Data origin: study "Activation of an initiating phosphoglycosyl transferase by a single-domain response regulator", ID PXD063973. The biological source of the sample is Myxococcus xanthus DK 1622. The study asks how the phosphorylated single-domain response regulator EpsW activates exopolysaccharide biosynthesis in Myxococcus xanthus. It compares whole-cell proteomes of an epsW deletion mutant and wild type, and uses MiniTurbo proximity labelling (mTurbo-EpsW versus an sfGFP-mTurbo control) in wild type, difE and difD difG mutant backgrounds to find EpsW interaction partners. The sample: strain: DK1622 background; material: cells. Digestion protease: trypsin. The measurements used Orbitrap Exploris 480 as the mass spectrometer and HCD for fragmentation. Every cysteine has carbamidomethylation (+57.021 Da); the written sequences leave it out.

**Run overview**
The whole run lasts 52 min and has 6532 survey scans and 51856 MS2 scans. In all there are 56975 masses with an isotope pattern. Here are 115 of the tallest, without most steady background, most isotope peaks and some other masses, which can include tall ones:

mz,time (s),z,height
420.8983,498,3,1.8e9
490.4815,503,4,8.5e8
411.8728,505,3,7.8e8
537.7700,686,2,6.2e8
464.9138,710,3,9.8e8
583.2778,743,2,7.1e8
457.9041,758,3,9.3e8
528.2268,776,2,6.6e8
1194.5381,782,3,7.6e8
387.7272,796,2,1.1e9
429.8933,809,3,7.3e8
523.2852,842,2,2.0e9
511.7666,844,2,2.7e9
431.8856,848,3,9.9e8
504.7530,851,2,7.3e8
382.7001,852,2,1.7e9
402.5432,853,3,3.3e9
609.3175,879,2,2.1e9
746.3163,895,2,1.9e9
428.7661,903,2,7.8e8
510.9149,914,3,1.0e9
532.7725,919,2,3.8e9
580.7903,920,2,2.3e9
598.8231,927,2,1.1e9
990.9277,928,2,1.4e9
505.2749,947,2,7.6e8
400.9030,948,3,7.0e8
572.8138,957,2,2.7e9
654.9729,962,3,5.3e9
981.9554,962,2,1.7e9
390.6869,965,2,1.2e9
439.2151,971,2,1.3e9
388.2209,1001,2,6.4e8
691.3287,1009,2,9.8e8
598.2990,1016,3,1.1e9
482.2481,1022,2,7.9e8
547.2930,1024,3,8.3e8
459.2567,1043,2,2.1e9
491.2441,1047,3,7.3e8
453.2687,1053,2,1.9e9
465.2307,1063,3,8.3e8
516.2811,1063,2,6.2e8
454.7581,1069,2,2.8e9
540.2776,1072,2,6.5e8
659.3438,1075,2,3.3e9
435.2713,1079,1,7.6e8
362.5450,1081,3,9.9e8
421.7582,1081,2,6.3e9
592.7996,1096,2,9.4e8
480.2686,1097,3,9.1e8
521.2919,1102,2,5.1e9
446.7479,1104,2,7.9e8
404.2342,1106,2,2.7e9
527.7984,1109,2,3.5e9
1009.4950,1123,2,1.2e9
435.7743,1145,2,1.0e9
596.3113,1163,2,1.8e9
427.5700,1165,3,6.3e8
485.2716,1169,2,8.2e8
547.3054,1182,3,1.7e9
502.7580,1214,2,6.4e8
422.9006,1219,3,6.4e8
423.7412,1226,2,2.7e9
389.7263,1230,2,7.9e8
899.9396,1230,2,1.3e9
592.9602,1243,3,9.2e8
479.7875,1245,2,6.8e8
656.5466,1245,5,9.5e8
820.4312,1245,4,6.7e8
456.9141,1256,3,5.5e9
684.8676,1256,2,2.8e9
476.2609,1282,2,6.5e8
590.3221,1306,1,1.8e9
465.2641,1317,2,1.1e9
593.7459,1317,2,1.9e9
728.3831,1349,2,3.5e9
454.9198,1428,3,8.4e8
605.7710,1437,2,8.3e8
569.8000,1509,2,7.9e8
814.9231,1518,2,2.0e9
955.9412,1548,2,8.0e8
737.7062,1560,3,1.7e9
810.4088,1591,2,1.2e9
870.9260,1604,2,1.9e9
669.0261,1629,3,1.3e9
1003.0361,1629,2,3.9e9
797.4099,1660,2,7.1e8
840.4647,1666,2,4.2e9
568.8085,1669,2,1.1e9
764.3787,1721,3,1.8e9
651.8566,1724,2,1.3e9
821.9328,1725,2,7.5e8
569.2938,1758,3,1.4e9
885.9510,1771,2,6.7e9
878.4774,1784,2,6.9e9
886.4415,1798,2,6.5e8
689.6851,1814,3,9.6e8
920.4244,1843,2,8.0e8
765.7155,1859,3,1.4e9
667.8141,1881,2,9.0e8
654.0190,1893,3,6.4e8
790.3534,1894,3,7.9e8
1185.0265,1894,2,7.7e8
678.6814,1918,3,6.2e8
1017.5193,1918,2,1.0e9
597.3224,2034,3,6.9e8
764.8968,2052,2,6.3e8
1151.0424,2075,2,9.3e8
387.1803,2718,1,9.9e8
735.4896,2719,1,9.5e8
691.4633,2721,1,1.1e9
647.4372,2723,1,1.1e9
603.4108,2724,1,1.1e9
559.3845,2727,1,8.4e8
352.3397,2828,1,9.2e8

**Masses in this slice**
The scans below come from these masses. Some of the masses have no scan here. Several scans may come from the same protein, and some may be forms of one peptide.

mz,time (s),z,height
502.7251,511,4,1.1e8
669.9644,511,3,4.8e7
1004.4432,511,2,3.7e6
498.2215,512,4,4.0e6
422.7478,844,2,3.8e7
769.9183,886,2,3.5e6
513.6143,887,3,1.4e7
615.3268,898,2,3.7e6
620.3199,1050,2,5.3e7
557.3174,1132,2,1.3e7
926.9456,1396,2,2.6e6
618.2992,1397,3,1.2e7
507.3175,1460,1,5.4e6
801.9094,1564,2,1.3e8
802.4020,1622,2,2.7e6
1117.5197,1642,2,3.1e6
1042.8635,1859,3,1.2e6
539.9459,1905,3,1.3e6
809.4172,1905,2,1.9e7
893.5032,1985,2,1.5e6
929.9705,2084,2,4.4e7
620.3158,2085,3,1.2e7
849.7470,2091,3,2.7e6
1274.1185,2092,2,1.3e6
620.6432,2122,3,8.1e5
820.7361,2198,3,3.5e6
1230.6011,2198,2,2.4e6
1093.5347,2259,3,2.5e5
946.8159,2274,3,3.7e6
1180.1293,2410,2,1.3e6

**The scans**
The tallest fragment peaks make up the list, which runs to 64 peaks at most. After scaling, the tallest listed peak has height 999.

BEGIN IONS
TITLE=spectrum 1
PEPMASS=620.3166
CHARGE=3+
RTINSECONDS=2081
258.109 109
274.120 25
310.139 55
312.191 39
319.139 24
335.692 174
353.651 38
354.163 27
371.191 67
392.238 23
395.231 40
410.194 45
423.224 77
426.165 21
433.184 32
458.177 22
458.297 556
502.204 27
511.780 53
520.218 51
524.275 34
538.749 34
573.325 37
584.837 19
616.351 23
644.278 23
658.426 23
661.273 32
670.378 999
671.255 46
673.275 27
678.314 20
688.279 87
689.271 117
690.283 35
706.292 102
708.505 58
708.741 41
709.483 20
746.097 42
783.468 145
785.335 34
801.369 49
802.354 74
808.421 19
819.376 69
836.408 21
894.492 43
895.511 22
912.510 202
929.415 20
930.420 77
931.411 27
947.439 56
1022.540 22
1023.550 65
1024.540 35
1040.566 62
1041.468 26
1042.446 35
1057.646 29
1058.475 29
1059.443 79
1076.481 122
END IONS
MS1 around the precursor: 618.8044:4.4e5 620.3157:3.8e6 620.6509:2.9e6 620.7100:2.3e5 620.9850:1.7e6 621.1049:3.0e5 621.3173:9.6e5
Assigned peaks: {"458.30": "y4", "573.33": "y5 +D", "670.38": "y6 +P", "335.69": "y6++", "783.47": "y7 +L", "392.24": "y7++", "912.51": "y8 +E", "1040.57": "y9 +Q", "319.14": "b3 +FGN", "433.18": "b4 +N", "520.22": "b5 +S", "706.29": "b6 +W", "819.38": "b7 +L", "947.44": "b8 +Q", "1076.48": "b9 +E", "894.49": "y8-H2O", "1022.54": "y9-H2O", "1023.55": "y9-NH3", "511.78": "y9-H2O++", "502.20": "b5-H2O", "688.28": "b6-H2O", "689.27": "b6-NH3", "801.37": "b7-H2O", "802.35": "b7-NH3", "929.42": "b8-H2O", "930.42": "b8-NH3", "1058.48": "b9-H2O", "1059.44": "b9-NH3", "258.11": "internal QE", "274.12": "internal SW", "310.14": "internal PDP", "312.19": "internal PIT", "371.19": "internal LQE", "423.22": "internal LPDP", "524.28": "internal PDPIT"}
Possible identities:
  FGNNSWLQELPDPITK - 99%
From: Molybdopterin oxidoreductase, iron-sulfur binding subunit (MXAN_6079, Q1CZF9)

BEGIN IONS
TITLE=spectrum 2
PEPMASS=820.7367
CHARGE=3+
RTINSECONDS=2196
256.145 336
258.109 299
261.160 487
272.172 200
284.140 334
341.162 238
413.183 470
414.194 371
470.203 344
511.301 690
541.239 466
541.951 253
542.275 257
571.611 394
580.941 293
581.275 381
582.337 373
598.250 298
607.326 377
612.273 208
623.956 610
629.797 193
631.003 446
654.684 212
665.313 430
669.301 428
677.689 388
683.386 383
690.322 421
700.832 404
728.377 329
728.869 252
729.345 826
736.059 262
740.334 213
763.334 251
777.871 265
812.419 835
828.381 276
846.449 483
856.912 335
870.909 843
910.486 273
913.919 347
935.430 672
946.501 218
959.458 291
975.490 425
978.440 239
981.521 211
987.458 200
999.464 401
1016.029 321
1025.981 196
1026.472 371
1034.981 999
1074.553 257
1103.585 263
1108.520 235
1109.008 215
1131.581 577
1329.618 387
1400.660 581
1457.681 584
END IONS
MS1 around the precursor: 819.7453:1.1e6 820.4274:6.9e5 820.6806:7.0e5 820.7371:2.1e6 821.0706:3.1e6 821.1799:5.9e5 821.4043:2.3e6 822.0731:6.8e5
Assigned peaks: {"1131.58": "y10", "975.49": "y18++", "414.19": "b4", "763.33": "b7 +PDH", "959.46": "b9 +PV", "629.80": "b12++ +NQG", "1329.62": "b13 +A", "665.31": "b13++", "1400.66": "b14 +A", "700.83": "b14++", "1457.68": "b15 +G", "729.35": "b15++", "777.87": "b16++ +P", "870.91": "b17++ +W", "935.43": "b18++ +E", "999.46": "b19++ +Q", "1034.98": "b20++ +A", "1108.52": "b21++ +F", "1025.98": "b20-H2O++", "1026.47": "b20-NH3++", "341.16": "internal GPW", "413.18": "internal PWE", "470.20": "internal GPWE", "541.24": "internal PWEQ"}
Possible identities:
  IEGNPDHPVNQGAAGPWEQAFLL - 99%
From: Molybdopterin oxidoreductase, iron-sulfur binding subunit (MXAN_6079, Q1CZF9)

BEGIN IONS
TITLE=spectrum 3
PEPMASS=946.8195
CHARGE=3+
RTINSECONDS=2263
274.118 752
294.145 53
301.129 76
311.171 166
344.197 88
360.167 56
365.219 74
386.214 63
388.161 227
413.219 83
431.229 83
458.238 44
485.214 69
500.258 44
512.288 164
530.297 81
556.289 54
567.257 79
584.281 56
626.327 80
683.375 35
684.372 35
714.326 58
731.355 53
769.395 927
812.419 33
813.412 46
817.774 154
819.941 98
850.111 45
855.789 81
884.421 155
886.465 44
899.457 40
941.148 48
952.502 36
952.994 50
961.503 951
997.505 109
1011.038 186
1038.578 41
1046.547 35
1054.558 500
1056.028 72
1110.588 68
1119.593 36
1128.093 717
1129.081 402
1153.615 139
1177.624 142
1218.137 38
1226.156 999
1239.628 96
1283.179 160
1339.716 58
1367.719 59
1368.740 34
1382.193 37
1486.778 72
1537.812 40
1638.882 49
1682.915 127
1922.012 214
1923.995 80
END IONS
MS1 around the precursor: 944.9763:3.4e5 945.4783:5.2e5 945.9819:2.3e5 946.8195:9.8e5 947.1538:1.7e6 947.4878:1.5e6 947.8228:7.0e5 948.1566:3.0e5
Assigned peaks: {"386.21": "y3 +PNR", "500.26": "y4 +N", "769.40": "y7 +PAT", "884.42": "y8 +D", "997.51": "y9 +L", "1110.59": "y10 +L", "1239.63": "y11 +E", "1367.72": "y12 +K", "684.37": "y12++", "1537.81": "y14 +GL", "1638.88": "y15 +T", "819.94": "y15++", "1922.01": "y18 +PAD", "961.50": "y18++", "1011.04": "y19++ +V", "1054.56": "y20++ +S", "1128.09": "y21++ +F", "1177.62": "y22++ +V", "1226.16": "y23++ +P", "1283.18": "y24++ +N", "274.12": "b2 +SW", "388.16": "b3 +N", "485.21": "b4 +P", "584.28": "b5 +V", "731.36": "b6 +F", "1119.59": "b21++", "952.50": "y18-H2O++", "952.99": "y18-NH3++", "567.26": "b5-NH3", "714.33": "b6-NH3", "899.46": "b8-H2O", "1218.14": "b23-H2O++", "360.17": "a3", "556.29": "a5", "941.15": "precursor-NH3+++", "301.13": "internal WN", "311.17": "internal NPV", "344.20": "internal PVF", "431.23": "internal PVFS", "458.24": "internal NPVF", "530.30": "internal PVFSV"}
Possible identities:
  SWNPVFSVPADTGLKELLDPATNPNR - 99%
From: Molybdopterin oxidoreductase, iron-sulfur binding subunit (MXAN_6079, Q1CZF9)

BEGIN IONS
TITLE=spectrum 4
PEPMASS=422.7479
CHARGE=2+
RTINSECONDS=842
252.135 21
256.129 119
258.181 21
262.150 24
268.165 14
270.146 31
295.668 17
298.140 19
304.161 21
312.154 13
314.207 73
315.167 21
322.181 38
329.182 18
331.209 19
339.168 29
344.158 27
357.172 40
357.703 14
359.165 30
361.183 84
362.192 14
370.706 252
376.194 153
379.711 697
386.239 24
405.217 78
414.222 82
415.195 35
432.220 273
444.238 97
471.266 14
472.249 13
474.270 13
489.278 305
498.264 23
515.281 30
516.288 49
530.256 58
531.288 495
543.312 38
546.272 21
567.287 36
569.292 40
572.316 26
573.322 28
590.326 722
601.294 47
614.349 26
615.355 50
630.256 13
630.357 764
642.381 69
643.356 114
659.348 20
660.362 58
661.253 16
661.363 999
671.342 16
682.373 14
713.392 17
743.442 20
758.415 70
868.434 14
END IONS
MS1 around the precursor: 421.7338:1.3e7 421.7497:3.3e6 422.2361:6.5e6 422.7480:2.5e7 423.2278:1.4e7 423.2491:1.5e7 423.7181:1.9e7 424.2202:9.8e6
Assigned peaks: {"304.16": "y2 +ER", "361.18": "y3 +G", "432.22": "y4 +A", "531.29": "y5 +V", "630.36": "y6 +V", "743.44": "y7 +L", "314.21": "b3 +TLV", "344.16": "y3-NH3", "415.20": "y4-NH3"}
Possible identities:
  TLVVAGER - 99%
From: Molybdopterin oxidoreductase, iron-sulfur binding subunit (MXAN_6079, Q1CZF9)

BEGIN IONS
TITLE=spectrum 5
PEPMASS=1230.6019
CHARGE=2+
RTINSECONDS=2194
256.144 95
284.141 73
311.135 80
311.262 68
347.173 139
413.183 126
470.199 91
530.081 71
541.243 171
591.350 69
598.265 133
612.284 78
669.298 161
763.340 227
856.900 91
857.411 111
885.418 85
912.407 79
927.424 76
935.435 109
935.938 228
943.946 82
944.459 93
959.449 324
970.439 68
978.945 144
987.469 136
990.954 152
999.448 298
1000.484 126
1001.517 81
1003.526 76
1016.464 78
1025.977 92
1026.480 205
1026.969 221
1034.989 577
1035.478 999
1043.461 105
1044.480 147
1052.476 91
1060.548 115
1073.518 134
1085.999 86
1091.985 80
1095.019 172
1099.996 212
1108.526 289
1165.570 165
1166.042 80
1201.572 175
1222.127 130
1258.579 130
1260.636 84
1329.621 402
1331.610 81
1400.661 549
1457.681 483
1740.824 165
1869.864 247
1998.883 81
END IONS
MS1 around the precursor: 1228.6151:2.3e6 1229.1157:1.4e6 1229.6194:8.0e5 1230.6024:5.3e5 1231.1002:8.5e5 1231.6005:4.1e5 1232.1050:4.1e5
The same neutral mass as scan 2, at another charge and at about the same time. Recurring here: scan 2's b9, b13, b14, b15, b18++, b19++, b20++ and b21++.
Assigned peaks: {"591.35": "y5", "1003.53": "y8 +PWE", "1060.55": "y9 +G", "763.34": "b7", "959.45": "b9 +PV", "1073.52": "b10 +N", "1201.57": "b11 +Q", "1258.58": "b12 +G", "1329.62": "b13 +A", "1400.66": "b14 +A", "1457.68": "b15 +G", "1740.82": "b17 +PW", "1869.86": "b18 +E", "935.44": "b18++", "999.45": "b19++ +Q", "1034.99": "b20++ +A", "1108.53": "b21++ +F", "990.95": "b19-NH3++", "1025.98": "b20-H2O++", "1026.48": "b20-NH3++", "1100.00": "b21-NH3++", "256.14": "internal PW-CO", "284.14": "internal PW", "347.17": "internal QAF", "413.18": "internal PWE", "541.24": "internal PWEQ", "612.28": "internal PWEQA", "935.94": "b18++ 13C"}
Possible identities:
  IEGNPDHPVNQGAAGPWEQAFLL - 99%
From: Molybdopterin oxidoreductase, iron-sulfur binding subunit (MXAN_6079, Q1CZF9)

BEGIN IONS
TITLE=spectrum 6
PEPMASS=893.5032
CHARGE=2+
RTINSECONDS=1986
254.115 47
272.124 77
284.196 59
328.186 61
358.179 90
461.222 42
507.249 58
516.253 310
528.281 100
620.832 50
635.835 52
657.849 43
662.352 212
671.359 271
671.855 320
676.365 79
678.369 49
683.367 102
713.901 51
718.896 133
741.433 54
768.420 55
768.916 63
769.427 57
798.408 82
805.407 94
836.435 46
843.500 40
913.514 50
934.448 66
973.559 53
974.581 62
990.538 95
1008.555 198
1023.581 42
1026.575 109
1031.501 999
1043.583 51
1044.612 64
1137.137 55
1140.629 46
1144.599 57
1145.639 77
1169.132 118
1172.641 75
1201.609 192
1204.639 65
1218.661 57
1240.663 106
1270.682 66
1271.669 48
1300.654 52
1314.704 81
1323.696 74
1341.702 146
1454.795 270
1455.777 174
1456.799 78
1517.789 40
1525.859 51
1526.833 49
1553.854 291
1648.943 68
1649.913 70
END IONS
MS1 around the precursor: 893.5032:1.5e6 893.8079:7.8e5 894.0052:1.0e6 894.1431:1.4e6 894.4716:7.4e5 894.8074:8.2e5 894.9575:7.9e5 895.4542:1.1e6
Assigned peaks: {"973.56": "y9", "1044.61": "y10 +A", "1145.64": "y11 +T", "284.20": "b3 +ALV", "1026.58": "b10", "1240.66": "b12 +VD", "620.83": "b12++", "1341.70": "b13 +T", "671.36": "b13++", "1454.80": "b14 +L", "1553.85": "b15 +V", "678.37": "y13-H2O++", "1008.56": "b10-H2O", "1323.70": "b13-H2O", "662.35": "b13-H2O++", "718.90": "b14-H2O++", "768.42": "b15-H2O++", "768.92": "b15-NH3++", "1648.94": "b16-H2O", "1649.91": "b16-NH3", "1525.86": "a15", "671.86": "b13++ 13C"}
Possible identities:
  ALVEDITAGRVDTLVIT - 99%
From: Molybdopterin oxidoreductase, iron-sulfur binding subunit (MXAN_6079, Q1CZF9)

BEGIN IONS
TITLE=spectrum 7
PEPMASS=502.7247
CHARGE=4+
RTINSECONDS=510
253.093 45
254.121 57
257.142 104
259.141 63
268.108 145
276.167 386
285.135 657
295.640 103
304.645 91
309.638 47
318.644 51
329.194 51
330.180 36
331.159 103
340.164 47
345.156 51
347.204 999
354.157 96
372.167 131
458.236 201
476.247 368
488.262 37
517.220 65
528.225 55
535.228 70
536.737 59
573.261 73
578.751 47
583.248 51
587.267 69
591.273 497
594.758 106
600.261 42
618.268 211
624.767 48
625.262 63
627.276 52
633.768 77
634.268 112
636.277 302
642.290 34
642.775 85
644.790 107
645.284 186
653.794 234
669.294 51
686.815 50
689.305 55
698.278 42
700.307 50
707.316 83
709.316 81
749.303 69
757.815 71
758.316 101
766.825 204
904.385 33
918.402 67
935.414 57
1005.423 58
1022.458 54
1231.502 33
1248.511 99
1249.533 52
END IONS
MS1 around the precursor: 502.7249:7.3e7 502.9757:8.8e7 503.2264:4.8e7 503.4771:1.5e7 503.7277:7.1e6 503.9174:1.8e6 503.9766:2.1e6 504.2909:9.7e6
Assigned peaks: {"276.17": "y2 +TR", "347.20": "y3 +A", "476.25": "y4 +E", "591.27": "y5 +D", "935.41": "y8 +DTQ", "536.74": "y9++ +H", "587.27": "y10++ +T", "686.82": "y12++ +AQ", "285.14": "b2 +FH", "372.17": "b3 +S", "535.23": "b4 +Y", "636.28": "b5 +T", "318.64": "b5++", "707.32": "b6 +A", "594.76": "b10++", "645.28": "b11++ +T", "709.32": "b12++ +Q", "766.83": "b13++ +D", "259.14": "y2-NH3", "329.19": "y3-H2O", "330.18": "y3-NH3", "458.24": "y4-H2O", "573.26": "y5-H2O", "528.23": "y9-NH3++", "578.75": "y10-NH3++", "642.29": "y11-H2O++", "642.78": "y11-NH3++", "517.22": "b4-H2O", "618.27": "b5-H2O", "309.64": "b5-H2O++", "689.31": "b6-H2O", "345.16": "b6-H2O++", "700.31": "b12-H2O++", "757.82": "b13-H2O++", "758.32": "b13-NH3++", "257.14": "a2", "253.09": "internal HD"}
Possible identities:
  FHSYTAQTHDTQDEATR - 99%
From: Molybdopterin oxidoreductase, iron-sulfur binding subunit (MXAN_6079, Q1CZF9)

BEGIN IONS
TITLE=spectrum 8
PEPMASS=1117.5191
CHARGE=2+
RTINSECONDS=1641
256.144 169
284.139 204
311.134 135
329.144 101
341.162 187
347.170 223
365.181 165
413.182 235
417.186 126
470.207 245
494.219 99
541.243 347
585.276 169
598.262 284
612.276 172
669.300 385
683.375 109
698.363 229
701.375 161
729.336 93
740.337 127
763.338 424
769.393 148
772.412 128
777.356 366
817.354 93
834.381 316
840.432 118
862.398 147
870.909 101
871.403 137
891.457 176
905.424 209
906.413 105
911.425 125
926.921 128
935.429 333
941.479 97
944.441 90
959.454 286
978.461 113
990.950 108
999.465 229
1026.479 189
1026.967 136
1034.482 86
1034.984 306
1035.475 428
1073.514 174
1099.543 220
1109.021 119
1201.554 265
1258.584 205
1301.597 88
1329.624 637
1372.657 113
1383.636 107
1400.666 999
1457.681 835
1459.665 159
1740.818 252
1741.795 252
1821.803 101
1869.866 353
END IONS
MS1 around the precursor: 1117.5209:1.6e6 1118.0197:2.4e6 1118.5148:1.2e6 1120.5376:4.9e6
Against scan 2, this peptide measures about 226.16 Da lighter. Shared peaks include scan 2's b13, b14, b15, b15++, b17++, b18++, b19++ and b20++. Moved by the same mass, divided by the ion's charge: that scan's y10 to 905.42 (y8 here), y18++ to 862.40 (y16++ here).
Assigned peaks: {"365.18": "y3 +QAF", "494.22": "y4 +E", "777.36": "y6 +PW", "834.38": "y7 +G", "905.42": "y8 +A", "862.40": "y16++", "763.34": "b7", "959.45": "b9 +PV", "1073.51": "b10 +N", "1201.55": "b11 +Q", "1258.58": "b12 +G", "1329.62": "b13 +A", "1400.67": "b14 +A", "1457.68": "b15 +G", "729.34": "b15++", "1740.82": "b17 +PW", "870.91": "b17++", "1869.87": "b18 +E", "935.43": "b18++", "999.47": "b19++ +Q", "1034.98": "b20++ +A", "347.17": "y3-H2O", "817.35": "y7-NH3", "1383.64": "b14-NH3", "926.92": "b18-NH3++", "990.95": "b19-NH3++", "1026.48": "b20-NH3++", "1372.66": "a14", "1109.02": "precursor-NH3++", "256.14": "internal PW-CO", "284.14": "internal PW", "311.13": "internal EQA-H2O", "329.14": "internal EQA", "341.16": "internal GPW", "413.18": "internal PWE", "470.21": "internal GPWE", "541.24": "internal PWEQ", "612.28": "internal PWEQA", "871.40": "b17++ 13C"}
Possible identities:
  IEGNPDHPVNQGAAGPWEQAF - 99%
From: Molybdopterin oxidoreductase, iron-sulfur binding subunit (MXAN_6079, Q1CZF9)

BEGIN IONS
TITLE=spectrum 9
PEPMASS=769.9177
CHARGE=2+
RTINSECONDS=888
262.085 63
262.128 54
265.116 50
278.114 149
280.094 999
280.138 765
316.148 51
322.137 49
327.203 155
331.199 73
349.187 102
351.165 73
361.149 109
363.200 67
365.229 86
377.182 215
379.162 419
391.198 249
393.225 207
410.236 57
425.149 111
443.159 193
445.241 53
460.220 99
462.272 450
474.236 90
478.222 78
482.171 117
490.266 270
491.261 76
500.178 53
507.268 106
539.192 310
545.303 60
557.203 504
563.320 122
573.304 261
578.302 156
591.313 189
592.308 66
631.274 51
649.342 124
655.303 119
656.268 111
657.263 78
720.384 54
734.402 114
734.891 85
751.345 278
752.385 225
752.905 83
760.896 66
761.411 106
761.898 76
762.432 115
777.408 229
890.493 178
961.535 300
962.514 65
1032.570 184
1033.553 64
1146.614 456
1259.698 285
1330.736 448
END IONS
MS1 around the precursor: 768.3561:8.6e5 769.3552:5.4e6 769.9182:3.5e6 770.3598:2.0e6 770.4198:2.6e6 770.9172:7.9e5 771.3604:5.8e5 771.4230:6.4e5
Assigned peaks: {"720.38": "y7", "777.41": "y8 +G", "890.49": "y9 +L", "961.54": "y10 +A", "1032.57": "y11 +A", "1146.61": "y12 +N", "1259.70": "y13 +I", "1330.74": "y14 +A", "734.40": "y15++ +H", "280.14": "b3 +AHA", "393.23": "b4 +I", "507.27": "b5 +N", "578.30": "b6 +A", "649.34": "b7 +A", "762.43": "b8 +L", "262.13": "b3-H2O", "365.23": "a4", "761.41": "precursor-NH3++"}
Possible identities:
  AHAINAALGNTGTTVK - 99%
From: Molybdopterin oxidoreductase, iron-sulfur binding subunit (MXAN_6079, Q1CZF9)

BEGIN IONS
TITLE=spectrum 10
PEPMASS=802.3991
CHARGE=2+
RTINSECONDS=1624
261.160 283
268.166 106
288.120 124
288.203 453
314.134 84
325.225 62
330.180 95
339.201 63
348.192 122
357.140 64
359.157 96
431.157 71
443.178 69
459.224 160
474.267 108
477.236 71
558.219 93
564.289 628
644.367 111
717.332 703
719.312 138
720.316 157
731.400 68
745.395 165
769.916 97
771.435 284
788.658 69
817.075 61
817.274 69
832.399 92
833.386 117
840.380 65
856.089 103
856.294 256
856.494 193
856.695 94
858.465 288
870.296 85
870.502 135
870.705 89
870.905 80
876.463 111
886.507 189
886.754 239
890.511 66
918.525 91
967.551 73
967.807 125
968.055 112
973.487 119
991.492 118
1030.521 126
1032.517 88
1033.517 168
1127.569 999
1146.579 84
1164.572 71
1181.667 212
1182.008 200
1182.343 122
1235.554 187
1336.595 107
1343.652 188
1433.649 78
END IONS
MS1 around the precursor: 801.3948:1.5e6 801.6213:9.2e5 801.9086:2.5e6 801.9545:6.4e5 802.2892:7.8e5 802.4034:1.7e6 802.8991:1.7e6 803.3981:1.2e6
Assigned peaks: {"288.20": "y2 +LR", "771.44": "y7", "858.47": "y8 +S", "973.49": "y9 +N[Deamidated]", "1030.52": "y10 +G", "1127.57": "y11 +P", "564.29": "y11++", "1343.65": "y13 +SE", "261.16": "b2 +FL", "348.19": "b3 +S", "477.24": "b4 +E", "330.18": "b3-H2O", "459.22": "b4-H2O", "314.13": "internal SEP", "357.14": "internal PGN[Deamidated]S"}
Possible identities:
  FLSEPGN[Deamidated]SPLTGDLR - 99%
From: Molybdopterin oxidoreductase, iron-sulfur binding subunit (MXAN_6079, Q1CZF9)

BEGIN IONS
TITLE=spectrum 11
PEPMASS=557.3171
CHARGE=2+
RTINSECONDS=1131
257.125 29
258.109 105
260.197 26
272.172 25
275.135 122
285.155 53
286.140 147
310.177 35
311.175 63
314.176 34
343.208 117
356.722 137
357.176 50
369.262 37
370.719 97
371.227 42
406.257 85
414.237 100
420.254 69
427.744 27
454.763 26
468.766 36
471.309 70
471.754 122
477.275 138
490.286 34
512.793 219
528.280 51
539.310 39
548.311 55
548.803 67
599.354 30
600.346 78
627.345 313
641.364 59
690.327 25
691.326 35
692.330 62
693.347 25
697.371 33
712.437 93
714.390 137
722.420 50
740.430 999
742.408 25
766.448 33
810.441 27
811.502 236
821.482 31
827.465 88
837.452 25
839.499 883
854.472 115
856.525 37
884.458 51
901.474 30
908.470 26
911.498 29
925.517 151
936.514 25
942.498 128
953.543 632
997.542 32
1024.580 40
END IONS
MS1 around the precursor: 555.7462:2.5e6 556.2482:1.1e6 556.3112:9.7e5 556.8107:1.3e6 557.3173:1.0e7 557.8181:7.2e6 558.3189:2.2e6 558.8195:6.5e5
Assigned peaks: {"275.14": "y3 +NAA", "901.47": "y8", "369.26": "b3 +VLR", "627.35": "b5 +EE", "314.18": "b5++", "740.43": "b6 +L", "370.72": "b6++", "839.50": "b7 +V", "420.25": "b7++", "953.54": "b8 +N", "477.28": "b8++", "1024.58": "b9 +A", "512.79": "b9++", "257.13": "y3-H2O", "258.11": "y3-NH3", "357.18": "y4-NH3", "722.42": "b6-H2O", "821.48": "b7-H2O", "936.51": "b8-NH3", "468.77": "b8-NH3++", "599.35": "a5", "712.44": "a6", "811.50": "a7", "548.31": "precursor-H2O++", "548.80": "precursor-NH3++", "285.16": "internal VNA", "528.28": "internal LREE"}
Possible identities:
  VLREELVNAA - 99%
From: Molybdopterin oxidoreductase, iron-sulfur binding subunit (MXAN_6079, Q1CZF9)

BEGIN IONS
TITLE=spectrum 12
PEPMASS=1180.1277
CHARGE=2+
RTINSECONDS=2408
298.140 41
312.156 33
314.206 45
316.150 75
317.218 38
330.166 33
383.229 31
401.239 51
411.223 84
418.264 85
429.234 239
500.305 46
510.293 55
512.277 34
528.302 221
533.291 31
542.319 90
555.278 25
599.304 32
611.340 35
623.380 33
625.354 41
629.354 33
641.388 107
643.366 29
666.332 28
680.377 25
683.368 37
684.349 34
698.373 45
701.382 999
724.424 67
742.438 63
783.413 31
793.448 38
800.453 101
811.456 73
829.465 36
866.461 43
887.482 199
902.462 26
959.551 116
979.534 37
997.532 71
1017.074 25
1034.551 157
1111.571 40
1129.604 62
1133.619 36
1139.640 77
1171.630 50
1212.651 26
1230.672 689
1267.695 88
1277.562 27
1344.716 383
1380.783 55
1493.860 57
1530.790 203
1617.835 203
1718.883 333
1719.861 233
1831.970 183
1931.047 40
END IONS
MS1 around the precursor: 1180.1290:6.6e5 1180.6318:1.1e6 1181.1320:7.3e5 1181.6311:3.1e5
Assigned peaks: {"317.22": "y3 +GLK", "418.26": "y4 +T", "533.29": "y5 +D", "701.38": "y7 +PA", "800.45": "y8 +V", "887.48": "y9 +S", "1034.55": "y10 +F", "1133.62": "y11 +V", "1230.67": "y12 +P", "1344.72": "y13 +N", "1530.79": "y14 +W", "1617.84": "y15 +S", "1718.88": "y16 +T", "1831.97": "y17 +I", "316.15": "b3 +VDT", "429.23": "b4 +L", "528.30": "b5 +V", "641.39": "b6 +I", "742.44": "b7 +T", "829.47": "b8 +S", "401.24": "y4-NH3", "683.37": "y7-H2O", "1212.65": "y12-H2O", "298.14": "b3-H2O", "411.22": "b4-H2O", "510.29": "b5-H2O", "623.38": "b6-H2O", "724.42": "b7-H2O", "811.46": "b8-H2O", "997.53": "b9-H2O", "1111.57": "b10-H2O", "500.31": "a5", "312.16": "internal DTL-H2O", "314.21": "internal TLV", "330.17": "internal DTL", "555.28": "internal PADTGL"}
Possible identities:
  VDTLVITSWNPVFSVPADTGLK - 99%
From: Molybdopterin oxidoreductase, iron-sulfur binding subunit (MXAN_6079, Q1CZF9)

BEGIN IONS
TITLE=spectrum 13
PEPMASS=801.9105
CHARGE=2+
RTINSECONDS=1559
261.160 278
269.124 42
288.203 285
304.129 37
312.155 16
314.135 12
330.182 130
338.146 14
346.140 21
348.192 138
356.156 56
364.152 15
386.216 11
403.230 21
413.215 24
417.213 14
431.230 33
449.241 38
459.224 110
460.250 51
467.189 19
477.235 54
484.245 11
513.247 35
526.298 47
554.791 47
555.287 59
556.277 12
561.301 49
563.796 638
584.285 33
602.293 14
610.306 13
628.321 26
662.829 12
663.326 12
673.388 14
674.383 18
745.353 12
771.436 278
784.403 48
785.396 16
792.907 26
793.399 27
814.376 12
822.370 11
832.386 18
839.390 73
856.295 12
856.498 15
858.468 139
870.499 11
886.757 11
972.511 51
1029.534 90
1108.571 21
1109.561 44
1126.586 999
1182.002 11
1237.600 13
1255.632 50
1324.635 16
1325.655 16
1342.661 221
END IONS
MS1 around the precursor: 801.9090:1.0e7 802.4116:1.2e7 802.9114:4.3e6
Against scan 10, this peptide measures about 0.98 Da lighter. Shared peaks include that scan's b2, b3, b4, y2, y7 and y8. Moved by the same mass, divided by the ion's charge: scan 10's y9 to 972.51, y10 to 1029.53, y11 to 1126.59, y11++ to 563.80, y13 to 1342.66.
Assigned peaks: {"288.20": "y2 +LR", "403.23": "y3 +D", "460.25": "y4 +G", "561.30": "y5 +T", "674.38": "y6 +L", "771.44": "y7 +P", "858.47": "y8 +S", "972.51": "y9 +N", "1029.53": "y10 +G", "1126.59": "y11 +P", "563.80": "y11++", "1255.63": "y12 +E", "628.32": "y12++", "1342.66": "y13 +S", "261.16": "b2 +FL", "348.19": "b3 +S", "477.24": "b4 +E", "745.35": "b7 +PGN", "832.39": "b8 +S", "1108.57": "y11-H2O", "1109.56": "y11-NH3", "554.79": "y11-H2O++", "555.29": "y11-NH3++", "662.83": "y13-H2O++", "663.33": "y13-NH3++", "330.18": "b3-H2O", "459.22": "b4-H2O", "556.28": "b5-H2O", "814.38": "b8-H2O", "449.24": "a4", "792.91": "precursor-H2O++", "793.40": "precursor-NH3++", "269.12": "internal PGN", "314.14": "internal SEP", "356.16": "internal PGNS"}
Possible identities:
  FLSEPGNSPLTGDLR - 99%
From: Molybdopterin oxidoreductase, iron-sulfur binding subunit (MXAN_6079, Q1CZF9)

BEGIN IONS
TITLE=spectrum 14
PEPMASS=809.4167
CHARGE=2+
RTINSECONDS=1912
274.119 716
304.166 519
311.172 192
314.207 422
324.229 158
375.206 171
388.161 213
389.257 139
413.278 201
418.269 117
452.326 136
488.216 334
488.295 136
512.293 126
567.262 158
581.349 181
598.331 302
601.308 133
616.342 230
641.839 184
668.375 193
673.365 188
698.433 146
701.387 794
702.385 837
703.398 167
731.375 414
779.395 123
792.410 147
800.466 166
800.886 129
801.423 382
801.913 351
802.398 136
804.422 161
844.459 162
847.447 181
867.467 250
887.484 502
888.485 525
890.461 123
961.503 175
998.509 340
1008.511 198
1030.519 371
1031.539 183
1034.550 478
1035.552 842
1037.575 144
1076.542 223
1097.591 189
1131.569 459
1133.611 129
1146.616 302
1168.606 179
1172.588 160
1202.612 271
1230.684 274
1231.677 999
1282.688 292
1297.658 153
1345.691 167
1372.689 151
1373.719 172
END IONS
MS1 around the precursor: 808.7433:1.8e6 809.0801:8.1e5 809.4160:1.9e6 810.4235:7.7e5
Relative to scan 12, this peptide measures about 741.42 Da lighter. The peaks in common include scan 12's y4, y7, y8, y9, y10, y11 and y12.
Assigned peaks: {"418.27": "y4", "701.39": "y7 +PAD", "800.47": "y8 +V", "887.48": "y9 +S", "1034.55": "y10 +F", "1133.61": "y11 +V", "1230.68": "y12 +P", "274.12": "b2 +SW", "388.16": "b3 +N", "567.26": "b5-NH3", "311.17": "internal NPV", "888.49": "y9 13C"}
Possible identities:
  SWNPVFSVPADTGLK - 99%
From: Molybdopterin oxidoreductase, iron-sulfur binding subunit (MXAN_6079, Q1CZF9)

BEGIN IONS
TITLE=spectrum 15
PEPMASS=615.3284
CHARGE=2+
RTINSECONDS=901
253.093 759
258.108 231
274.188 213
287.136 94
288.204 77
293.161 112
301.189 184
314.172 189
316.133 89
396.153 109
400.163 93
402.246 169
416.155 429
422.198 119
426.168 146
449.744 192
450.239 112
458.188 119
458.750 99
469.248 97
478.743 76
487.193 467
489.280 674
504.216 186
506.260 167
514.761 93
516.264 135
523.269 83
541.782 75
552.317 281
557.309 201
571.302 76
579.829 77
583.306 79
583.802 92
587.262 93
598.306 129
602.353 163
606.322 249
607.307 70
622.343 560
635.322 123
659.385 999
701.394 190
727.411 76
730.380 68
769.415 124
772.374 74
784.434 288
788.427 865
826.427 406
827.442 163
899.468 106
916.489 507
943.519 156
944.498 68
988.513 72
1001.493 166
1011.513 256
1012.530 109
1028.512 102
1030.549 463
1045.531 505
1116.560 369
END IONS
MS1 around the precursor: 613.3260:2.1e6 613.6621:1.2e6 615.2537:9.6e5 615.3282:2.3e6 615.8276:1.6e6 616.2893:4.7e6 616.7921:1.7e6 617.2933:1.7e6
Assigned peaks: {"274.19": "y2 +VR", "402.25": "y3 +Q", "489.28": "y4 +S", "659.39": "y6 +GL", "788.43": "y7 +E", "916.49": "y8 +Q", "458.75": "y8++", "1045.53": "y9 +E", "523.27": "y9++", "1116.56": "y10 +A", "314.17": "b3 +IAE", "899.47": "y8-NH3", "449.74": "y8-H2O++", "450.24": "y8-NH3++", "1028.51": "y9-NH3", "514.76": "y9-NH3++", "606.32": "precursor-H2O++", "258.11": "internal EQ", "458.19": "internal AEQE"}
Possible identities:
  IAEQEGLSQVR - 99%
From: Molybdopterin oxidoreductase, iron-sulfur binding subunit (MXAN_6079, Q1CZF9)

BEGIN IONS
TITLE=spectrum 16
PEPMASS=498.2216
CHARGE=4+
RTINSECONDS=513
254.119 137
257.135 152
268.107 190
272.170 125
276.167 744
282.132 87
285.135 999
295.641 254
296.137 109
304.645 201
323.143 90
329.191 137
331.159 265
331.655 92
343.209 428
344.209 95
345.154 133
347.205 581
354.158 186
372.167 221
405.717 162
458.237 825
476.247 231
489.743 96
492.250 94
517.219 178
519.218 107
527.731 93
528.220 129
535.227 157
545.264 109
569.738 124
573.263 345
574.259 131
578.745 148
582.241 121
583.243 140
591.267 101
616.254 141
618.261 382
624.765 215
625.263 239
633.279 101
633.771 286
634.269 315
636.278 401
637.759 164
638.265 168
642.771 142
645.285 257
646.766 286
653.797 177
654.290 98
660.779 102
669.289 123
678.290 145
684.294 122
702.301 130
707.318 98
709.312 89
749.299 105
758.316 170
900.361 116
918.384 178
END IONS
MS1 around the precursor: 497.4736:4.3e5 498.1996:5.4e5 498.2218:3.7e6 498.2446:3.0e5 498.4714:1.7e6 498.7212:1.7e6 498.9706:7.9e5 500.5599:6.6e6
Assigned peaks: no assignments
Possible identities: not identified

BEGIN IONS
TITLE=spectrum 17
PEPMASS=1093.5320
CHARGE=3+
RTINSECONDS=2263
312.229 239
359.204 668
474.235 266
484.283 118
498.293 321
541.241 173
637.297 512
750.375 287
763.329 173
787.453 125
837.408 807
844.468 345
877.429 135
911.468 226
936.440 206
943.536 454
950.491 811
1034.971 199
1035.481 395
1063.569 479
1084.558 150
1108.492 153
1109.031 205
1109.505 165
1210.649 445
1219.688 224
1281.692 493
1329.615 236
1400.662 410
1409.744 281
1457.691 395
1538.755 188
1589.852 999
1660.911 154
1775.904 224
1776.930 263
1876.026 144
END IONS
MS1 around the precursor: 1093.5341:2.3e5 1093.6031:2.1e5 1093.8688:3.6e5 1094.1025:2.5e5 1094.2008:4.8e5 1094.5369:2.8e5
Relative to scan 5, this peptide measures about 818.38 Da heavier. Recurring here: scan 5's b7, b13, b14, b15 and b20++. Shifted by that mass: that scan's y5 to 1409.74 (y12 here).
Assigned peaks: {"359.20": "y3 +PSR", "474.24": "y4 +D", "637.30": "y5 +Y", "750.38": "y6 +L", "837.41": "y7 +S", "950.49": "y8 +L", "1063.57": "y9 +L", "1210.65": "y10 +F", "1281.69": "y11 +A", "1409.74": "y12 +Q", "1538.76": "y13 +E", "911.47": "y15++ +PW", "763.33": "b7", "1329.62": "b13", "1400.66": "b14 +A", "1457.69": "b15 +G", "1034.97": "b20++", "1108.49": "b21++ +F", "541.24": "internal PWEQ", "1035.48": "b20++ 13C"}
Possible identities:
  IEGNPDHPVNQGAAGPWEQAFLLSLYDPSR - 99%
From: Molybdopterin oxidoreductase, iron-sulfur binding subunit (MXAN_6079, Q1CZF9)

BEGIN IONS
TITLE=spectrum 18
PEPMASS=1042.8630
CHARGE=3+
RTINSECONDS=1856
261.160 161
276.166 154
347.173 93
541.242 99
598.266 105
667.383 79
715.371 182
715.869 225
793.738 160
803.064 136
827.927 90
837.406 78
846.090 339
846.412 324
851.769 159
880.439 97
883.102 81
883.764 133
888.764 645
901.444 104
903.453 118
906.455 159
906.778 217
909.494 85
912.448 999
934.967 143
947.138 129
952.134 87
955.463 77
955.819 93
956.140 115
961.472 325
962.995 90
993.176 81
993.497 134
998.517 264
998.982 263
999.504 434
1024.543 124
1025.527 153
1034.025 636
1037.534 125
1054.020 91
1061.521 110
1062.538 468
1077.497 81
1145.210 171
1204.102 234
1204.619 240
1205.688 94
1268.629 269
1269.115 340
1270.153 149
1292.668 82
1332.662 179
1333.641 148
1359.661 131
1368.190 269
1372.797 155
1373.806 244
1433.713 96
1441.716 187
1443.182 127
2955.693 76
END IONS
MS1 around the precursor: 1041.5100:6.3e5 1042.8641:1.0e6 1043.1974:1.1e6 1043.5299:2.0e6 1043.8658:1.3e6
Compared with scan 5, the neutral mass is about 666.38 Da heavier. Moved by the same mass, divided by the ion's charge: that scan's b18++ to 1268.63 (b24++ here), b19++ to 1332.66 (b25++ here), b20++ to 1368.19 (b26++ here), b21++ to 1441.72 (b27++ here).
Assigned peaks: {"667.38": "b6", "1292.67": "b12", "715.37": "b13++ +H", "963.00": "b18++", "998.52": "b19++ +A", "1034.03": "b20++ +A", "1062.54": "b21++ +G", "1204.10": "b23++ +PW", "1268.63": "b24++ +E", "1332.66": "b25++ +Q", "1368.19": "b26++ +A", "1441.72": "b27++ +F", "1025.53": "b20-NH3++", "1054.02": "b21-NH3++", "1359.66": "b26-NH3++", "347.17": "internal QAF", "541.24": "internal PWEQ", "715.87": "b13++ 13C"}
Possible identities:
  EGRPVKIEGNPDHPVNQGAAGPWEQAFLL - 90%
From: Molybdopterin oxidoreductase, iron-sulfur binding subunit (MXAN_6079, Q1CZF9)

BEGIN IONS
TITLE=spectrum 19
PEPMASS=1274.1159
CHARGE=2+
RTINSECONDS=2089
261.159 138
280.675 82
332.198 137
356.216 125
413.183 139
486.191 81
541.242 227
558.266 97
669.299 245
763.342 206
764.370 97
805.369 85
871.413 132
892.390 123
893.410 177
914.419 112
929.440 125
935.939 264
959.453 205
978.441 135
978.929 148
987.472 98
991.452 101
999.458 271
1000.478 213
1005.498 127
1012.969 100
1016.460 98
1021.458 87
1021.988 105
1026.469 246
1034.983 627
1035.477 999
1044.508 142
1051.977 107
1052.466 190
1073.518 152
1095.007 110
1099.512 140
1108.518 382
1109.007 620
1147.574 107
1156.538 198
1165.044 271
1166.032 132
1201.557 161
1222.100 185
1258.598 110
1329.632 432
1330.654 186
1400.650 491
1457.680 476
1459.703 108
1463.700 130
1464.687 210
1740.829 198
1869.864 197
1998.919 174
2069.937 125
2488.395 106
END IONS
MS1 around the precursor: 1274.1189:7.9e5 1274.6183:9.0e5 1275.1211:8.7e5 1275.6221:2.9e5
Relative to scan 5, this peptide measures about 87.03 Da heavier. The peaks in common include scan 5's b13, b14, b15, b17, b18, b19++, b20++ and b21++. Shifted by that mass: that scan's y9 to 1147.57 (y10 here).
Assigned peaks: {"1147.57": "y10", "763.34": "b7", "959.45": "b9 +PV", "1073.52": "b10 +N", "1201.56": "b11 +Q", "1258.60": "b12 +G", "1329.63": "b13 +A", "1400.65": "b14 +A", "1457.68": "b15 +G", "1740.83": "b17 +PW", "1869.86": "b18 +E", "999.46": "b19++ +Q", "1034.98": "b20++ +A", "1108.52": "b21++ +F", "1165.04": "b22++ +L", "1026.47": "b20-NH3++", "1099.51": "b21-H2O++", "1156.54": "b22-NH3++", "261.16": "internal FL", "332.20": "internal AFL", "413.18": "internal PWE", "541.24": "internal PWEQ", "1035.48": "b20++ 13C"}
Possible identities:
  IEGNPDHPVNQGAAGPWEQAFLLS - 99%
From: Molybdopterin oxidoreductase, iron-sulfur binding subunit (MXAN_6079, Q1CZF9)

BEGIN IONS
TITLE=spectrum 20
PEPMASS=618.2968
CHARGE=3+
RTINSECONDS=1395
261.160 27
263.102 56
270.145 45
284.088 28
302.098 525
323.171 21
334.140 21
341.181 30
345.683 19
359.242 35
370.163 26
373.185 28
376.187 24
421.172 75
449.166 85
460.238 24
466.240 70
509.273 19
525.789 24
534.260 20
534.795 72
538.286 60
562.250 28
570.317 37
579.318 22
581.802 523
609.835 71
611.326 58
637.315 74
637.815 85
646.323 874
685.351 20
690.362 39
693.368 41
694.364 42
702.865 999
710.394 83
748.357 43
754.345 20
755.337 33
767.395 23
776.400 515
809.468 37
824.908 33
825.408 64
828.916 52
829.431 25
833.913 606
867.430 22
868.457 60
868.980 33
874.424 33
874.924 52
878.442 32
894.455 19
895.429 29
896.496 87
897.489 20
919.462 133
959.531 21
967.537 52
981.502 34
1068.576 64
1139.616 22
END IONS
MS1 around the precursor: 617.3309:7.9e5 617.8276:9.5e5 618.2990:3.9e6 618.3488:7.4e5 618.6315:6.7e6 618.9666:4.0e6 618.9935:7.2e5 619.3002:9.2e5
Assigned peaks: {"466.24": "y4", "693.37": "y6 +NL", "919.46": "y8 +PE", "460.24": "y8++", "538.29": "y9++ +R", "581.80": "y10++ +S", "646.32": "y11++ +E", "702.87": "y12++ +L", "776.40": "y13++ +F", "833.91": "y14++ +D", "302.10": "b3 +DAD", "449.17": "b4 +F", "562.25": "b5 +L", "637.32": "y11-H2O++", "637.82": "y11-NH3++", "767.40": "y13-H2O++", "824.91": "y14-H2O++", "284.09": "b3-H2O", "421.17": "a4", "261.16": "internal FL", "263.10": "internal DF", "334.14": "internal ADF", "373.19": "internal ESR", "376.19": "internal DFL", "825.41": "y14-H2O++ 13C"}
Possible identities:
  DADFLESRPENLGYAR - 99%
From: Molybdopterin oxidoreductase, iron-sulfur binding subunit (MXAN_6079, Q1CZF9)

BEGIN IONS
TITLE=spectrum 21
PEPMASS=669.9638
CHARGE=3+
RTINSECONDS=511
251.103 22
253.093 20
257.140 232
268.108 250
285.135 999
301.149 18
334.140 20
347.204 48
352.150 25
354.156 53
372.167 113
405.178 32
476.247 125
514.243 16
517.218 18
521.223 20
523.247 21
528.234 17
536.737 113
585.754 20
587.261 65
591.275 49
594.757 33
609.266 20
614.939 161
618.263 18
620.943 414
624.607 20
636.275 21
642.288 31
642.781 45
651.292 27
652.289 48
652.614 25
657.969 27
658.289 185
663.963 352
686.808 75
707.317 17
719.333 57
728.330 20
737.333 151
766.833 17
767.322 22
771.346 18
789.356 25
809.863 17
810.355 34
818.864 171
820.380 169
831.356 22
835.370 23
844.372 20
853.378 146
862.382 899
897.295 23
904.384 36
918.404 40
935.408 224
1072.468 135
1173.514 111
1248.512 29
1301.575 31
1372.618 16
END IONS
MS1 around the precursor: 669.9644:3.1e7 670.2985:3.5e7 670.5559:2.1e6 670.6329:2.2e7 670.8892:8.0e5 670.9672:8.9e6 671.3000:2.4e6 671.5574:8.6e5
The same neutral mass as scan 7, in a different charge state and at about the same time. The peaks in common include that scan's b10++, y3, y4, y5, y8, y9++, y10++ and y12++.
Assigned peaks: {"347.20": "y3 +ATR", "476.25": "y4 +E", "591.28": "y5 +D", "719.33": "y6 +Q", "820.38": "y7 +T", "935.41": "y8 +D", "1072.47": "y9 +H", "536.74": "y9++", "1173.51": "y10 +T", "587.26": "y10++", "1301.58": "y11 +Q", "651.29": "y11++", "1372.62": "y12 +A", "686.81": "y12++", "737.33": "y13++ +T", "818.86": "y14++ +Y", "862.38": "y15++ +S", "620.94": "y16+++ +H", "285.14": "b2 +FH", "372.17": "b3 +S", "636.28": "b5 +YT", "707.32": "b6 +A", "835.37": "b7 +Q", "594.76": "b10++ +THD", "642.29": "y11-H2O++", "642.78": "y11-NH3++", "728.33": "y13-H2O++", "809.86": "y14-H2O++", "810.36": "y14-NH3++", "853.38": "y15-H2O++", "517.22": "b4-H2O", "618.26": "b5-H2O", "918.40": "b8-H2O", "528.23": "b9-H2O++", "585.75": "b10-H2O++", "257.14": "a2", "663.96": "precursor-H2O+++", "251.10": "internal SY", "253.09": "internal HD", "301.15": "internal TAQ", "334.14": "internal SYT-H2O", "352.15": "internal SYT"}
Possible identities:
  FHSYTAQTHDTQDEATR - 99%
From: Molybdopterin oxidoreductase, iron-sulfur binding subunit (MXAN_6079, Q1CZF9)

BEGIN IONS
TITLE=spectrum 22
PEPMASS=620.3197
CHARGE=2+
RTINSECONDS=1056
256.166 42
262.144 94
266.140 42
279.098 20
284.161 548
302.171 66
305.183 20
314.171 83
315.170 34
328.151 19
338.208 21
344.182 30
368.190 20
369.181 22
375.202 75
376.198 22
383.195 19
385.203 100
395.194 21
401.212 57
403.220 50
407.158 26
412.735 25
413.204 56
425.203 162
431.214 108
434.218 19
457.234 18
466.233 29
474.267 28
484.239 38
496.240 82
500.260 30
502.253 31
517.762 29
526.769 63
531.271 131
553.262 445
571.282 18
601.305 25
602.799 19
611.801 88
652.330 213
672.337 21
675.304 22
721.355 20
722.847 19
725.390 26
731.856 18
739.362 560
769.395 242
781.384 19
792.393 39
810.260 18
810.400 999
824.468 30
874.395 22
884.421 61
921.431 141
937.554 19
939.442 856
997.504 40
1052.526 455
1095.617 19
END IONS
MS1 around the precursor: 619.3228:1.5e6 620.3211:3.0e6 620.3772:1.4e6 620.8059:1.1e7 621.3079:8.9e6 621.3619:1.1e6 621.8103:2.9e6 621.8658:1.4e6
Compared with scan 3, the neutral mass is about 1598.81 Da lighter. Recurring here: that scan's y4, y7, y8 and y9.
Assigned peaks: {"500.26": "y4", "601.31": "y5 +T", "672.34": "y6 +A", "769.40": "y7 +P", "385.20": "y7++", "884.42": "y8 +D", "997.50": "y9 +L", "376.20": "y7-H2O++", "338.21": "b3-H2O", "611.80": "precursor-NH3++"}
Possible identities:
  ELLDPATNPNR - 90%
From: Molybdopterin oxidoreductase, iron-sulfur binding subunit (MXAN_6079, Q1CZF9)

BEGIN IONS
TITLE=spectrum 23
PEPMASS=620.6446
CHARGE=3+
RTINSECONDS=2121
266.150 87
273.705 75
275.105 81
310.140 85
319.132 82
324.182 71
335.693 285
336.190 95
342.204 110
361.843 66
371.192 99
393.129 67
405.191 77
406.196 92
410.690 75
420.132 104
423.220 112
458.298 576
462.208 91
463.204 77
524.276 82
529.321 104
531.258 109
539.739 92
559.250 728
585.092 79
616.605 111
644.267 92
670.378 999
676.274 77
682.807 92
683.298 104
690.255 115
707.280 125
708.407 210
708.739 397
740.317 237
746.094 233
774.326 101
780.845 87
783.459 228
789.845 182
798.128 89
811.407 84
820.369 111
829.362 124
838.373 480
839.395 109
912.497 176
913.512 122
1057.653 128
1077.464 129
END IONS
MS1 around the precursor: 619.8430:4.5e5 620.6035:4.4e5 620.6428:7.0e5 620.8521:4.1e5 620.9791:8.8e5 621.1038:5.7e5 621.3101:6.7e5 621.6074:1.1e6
Assigned peaks: {"458.30": "y4", "670.38": "y6 +PD", "335.69": "y6++", "783.46": "y7 +L", "912.50": "y8 +E", "707.28": "b6", "820.37": "b7 +L", "1077.46": "b9 +QE", "690.26": "b6-NH3", "310.14": "internal PDP", "371.19": "internal LQE", "524.28": "internal PDPIT"}
Possible identities:
  FGNN[Deamidated]SWLQELPDPITK - 50%
  FGN[Deamidated]NSWLQELPDPITK - 40%
Too few site-determining ions to place the modification firmly.
From: Molybdopterin oxidoreductase, iron-sulfur binding subunit (MXAN_6079, Q1CZF9)

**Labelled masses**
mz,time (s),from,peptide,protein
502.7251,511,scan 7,FHSYTAQTHDTQDEATR,"Molybdopterin oxidoreductase, iron-sulfur binding subunit (Q1CZF9)"
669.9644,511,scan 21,FHSYTAQTHDTQDEATR,"Molybdopterin oxidoreductase, iron-sulfur binding subunit (Q1CZF9)"
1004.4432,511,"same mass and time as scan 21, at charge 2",FHSYTAQTHDTQDEATR,"Molybdopterin oxidoreductase, iron-sulfur binding subunit (Q1CZF9)"
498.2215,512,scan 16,unassigned,-
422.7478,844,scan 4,TLVVAGER,"Molybdopterin oxidoreductase, iron-sulfur binding subunit (Q1CZF9)"
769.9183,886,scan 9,AHAINAALGNTGTTVK,"Molybdopterin oxidoreductase, iron-sulfur binding subunit (Q1CZF9)"
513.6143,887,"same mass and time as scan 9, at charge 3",AHAINAALGNTGTTVK,"Molybdopterin oxidoreductase, iron-sulfur binding subunit (Q1CZF9)"
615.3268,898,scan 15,IAEQEGLSQVR,"Molybdopterin oxidoreductase, iron-sulfur binding subunit (Q1CZF9)"
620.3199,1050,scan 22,ELLDPATNPNR,"Molybdopterin oxidoreductase, iron-sulfur binding subunit (Q1CZF9)"
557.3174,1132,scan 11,VLREELVNAA,"Molybdopterin oxidoreductase, iron-sulfur binding subunit (Q1CZF9)"
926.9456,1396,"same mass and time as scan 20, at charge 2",DADFLESRPENLGYAR,"Molybdopterin oxidoreductase, iron-sulfur binding subunit (Q1CZF9)"
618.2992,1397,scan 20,DADFLESRPENLGYAR,"Molybdopterin oxidoreductase, iron-sulfur binding subunit (Q1CZF9)"
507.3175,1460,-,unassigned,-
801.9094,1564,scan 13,FLSEPGNSPLTGDLR,"Molybdopterin oxidoreductase, iron-sulfur binding subunit (Q1CZF9)"
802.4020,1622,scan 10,FLSEPGN[Deamidated]SPLTGDLR,"Molybdopterin oxidoreductase, iron-sulfur binding subunit (Q1CZF9)"
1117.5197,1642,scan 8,IEGNPDHPVNQGAAGPWEQAF,"Molybdopterin oxidoreductase, iron-sulfur binding subunit (Q1CZF9)"
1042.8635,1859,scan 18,EGRPVKIEGNPDHPVNQGAAGPWEQAFLL,"Molybdopterin oxidoreductase, iron-sulfur binding subunit (Q1CZF9)"
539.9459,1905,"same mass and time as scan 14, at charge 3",SWNPVFSVPADTGLK,"Molybdopterin oxidoreductase, iron-sulfur binding subunit (Q1CZF9)"
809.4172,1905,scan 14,SWNPVFSVPADTGLK,"Molybdopterin oxidoreductase, iron-sulfur binding subunit (Q1CZF9)"
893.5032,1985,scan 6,ALVEDITAGRVDTLVIT,"Molybdopterin oxidoreductase, iron-sulfur binding subunit (Q1CZF9)"
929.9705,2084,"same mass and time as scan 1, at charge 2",FGNNSWLQELPDPITK,"Molybdopterin oxidoreductase, iron-sulfur binding subunit (Q1CZF9)"
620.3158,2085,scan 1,FGNNSWLQELPDPITK,"Molybdopterin oxidoreductase, iron-sulfur binding subunit (Q1CZF9)"
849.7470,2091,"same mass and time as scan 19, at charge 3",IEGNPDHPVNQGAAGPWEQAFLLS,"Molybdopterin oxidoreductase, iron-sulfur binding subunit (Q1CZF9)"
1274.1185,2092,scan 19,IEGNPDHPVNQGAAGPWEQAFLLS,"Molybdopterin oxidoreductase, iron-sulfur binding subunit (Q1CZF9)"
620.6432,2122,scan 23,FGNN[Deamidated]SWLQELPDPITK (site uncertain),"Molybdopterin oxidoreductase, iron-sulfur binding subunit (Q1CZF9)"
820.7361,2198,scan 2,IEGNPDHPVNQGAAGPWEQAFLL,"Molybdopterin oxidoreductase, iron-sulfur binding subunit (Q1CZF9)"
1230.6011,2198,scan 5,IEGNPDHPVNQGAAGPWEQAFLL,"Molybdopterin oxidoreductase, iron-sulfur binding subunit (Q1CZF9)"
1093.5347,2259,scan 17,IEGNPDHPVNQGAAGPWEQAFLLSLYDPSR,"Molybdopterin oxidoreductase, iron-sulfur binding subunit (Q1CZF9)"
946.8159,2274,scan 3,SWNPVFSVPADTGLKELLDPATNPNR,"Molybdopterin oxidoreductase, iron-sulfur binding subunit (Q1CZF9)"
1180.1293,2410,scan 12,VDTLVITSWNPVFSVPADTGLK,"Molybdopterin oxidoreductase, iron-sulfur binding subunit (Q1CZF9)"

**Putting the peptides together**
- Scans 1, 2, 3, 4, 5, 6, 7, 8, 9, 10, 11, 12, 13, 14, 15, 17, 18, 19, 20, 21, 22 and 23: 18 peptides of Molybdopterin oxidoreductase, iron-sulfur binding subunit (MXAN_6079, Q1CZF9). These scans cover residues 154-189, 204-213, 227-241, 253-269, 293-308, 400-407, 416-431, 437-490 and 641-656 of its 1064 residues.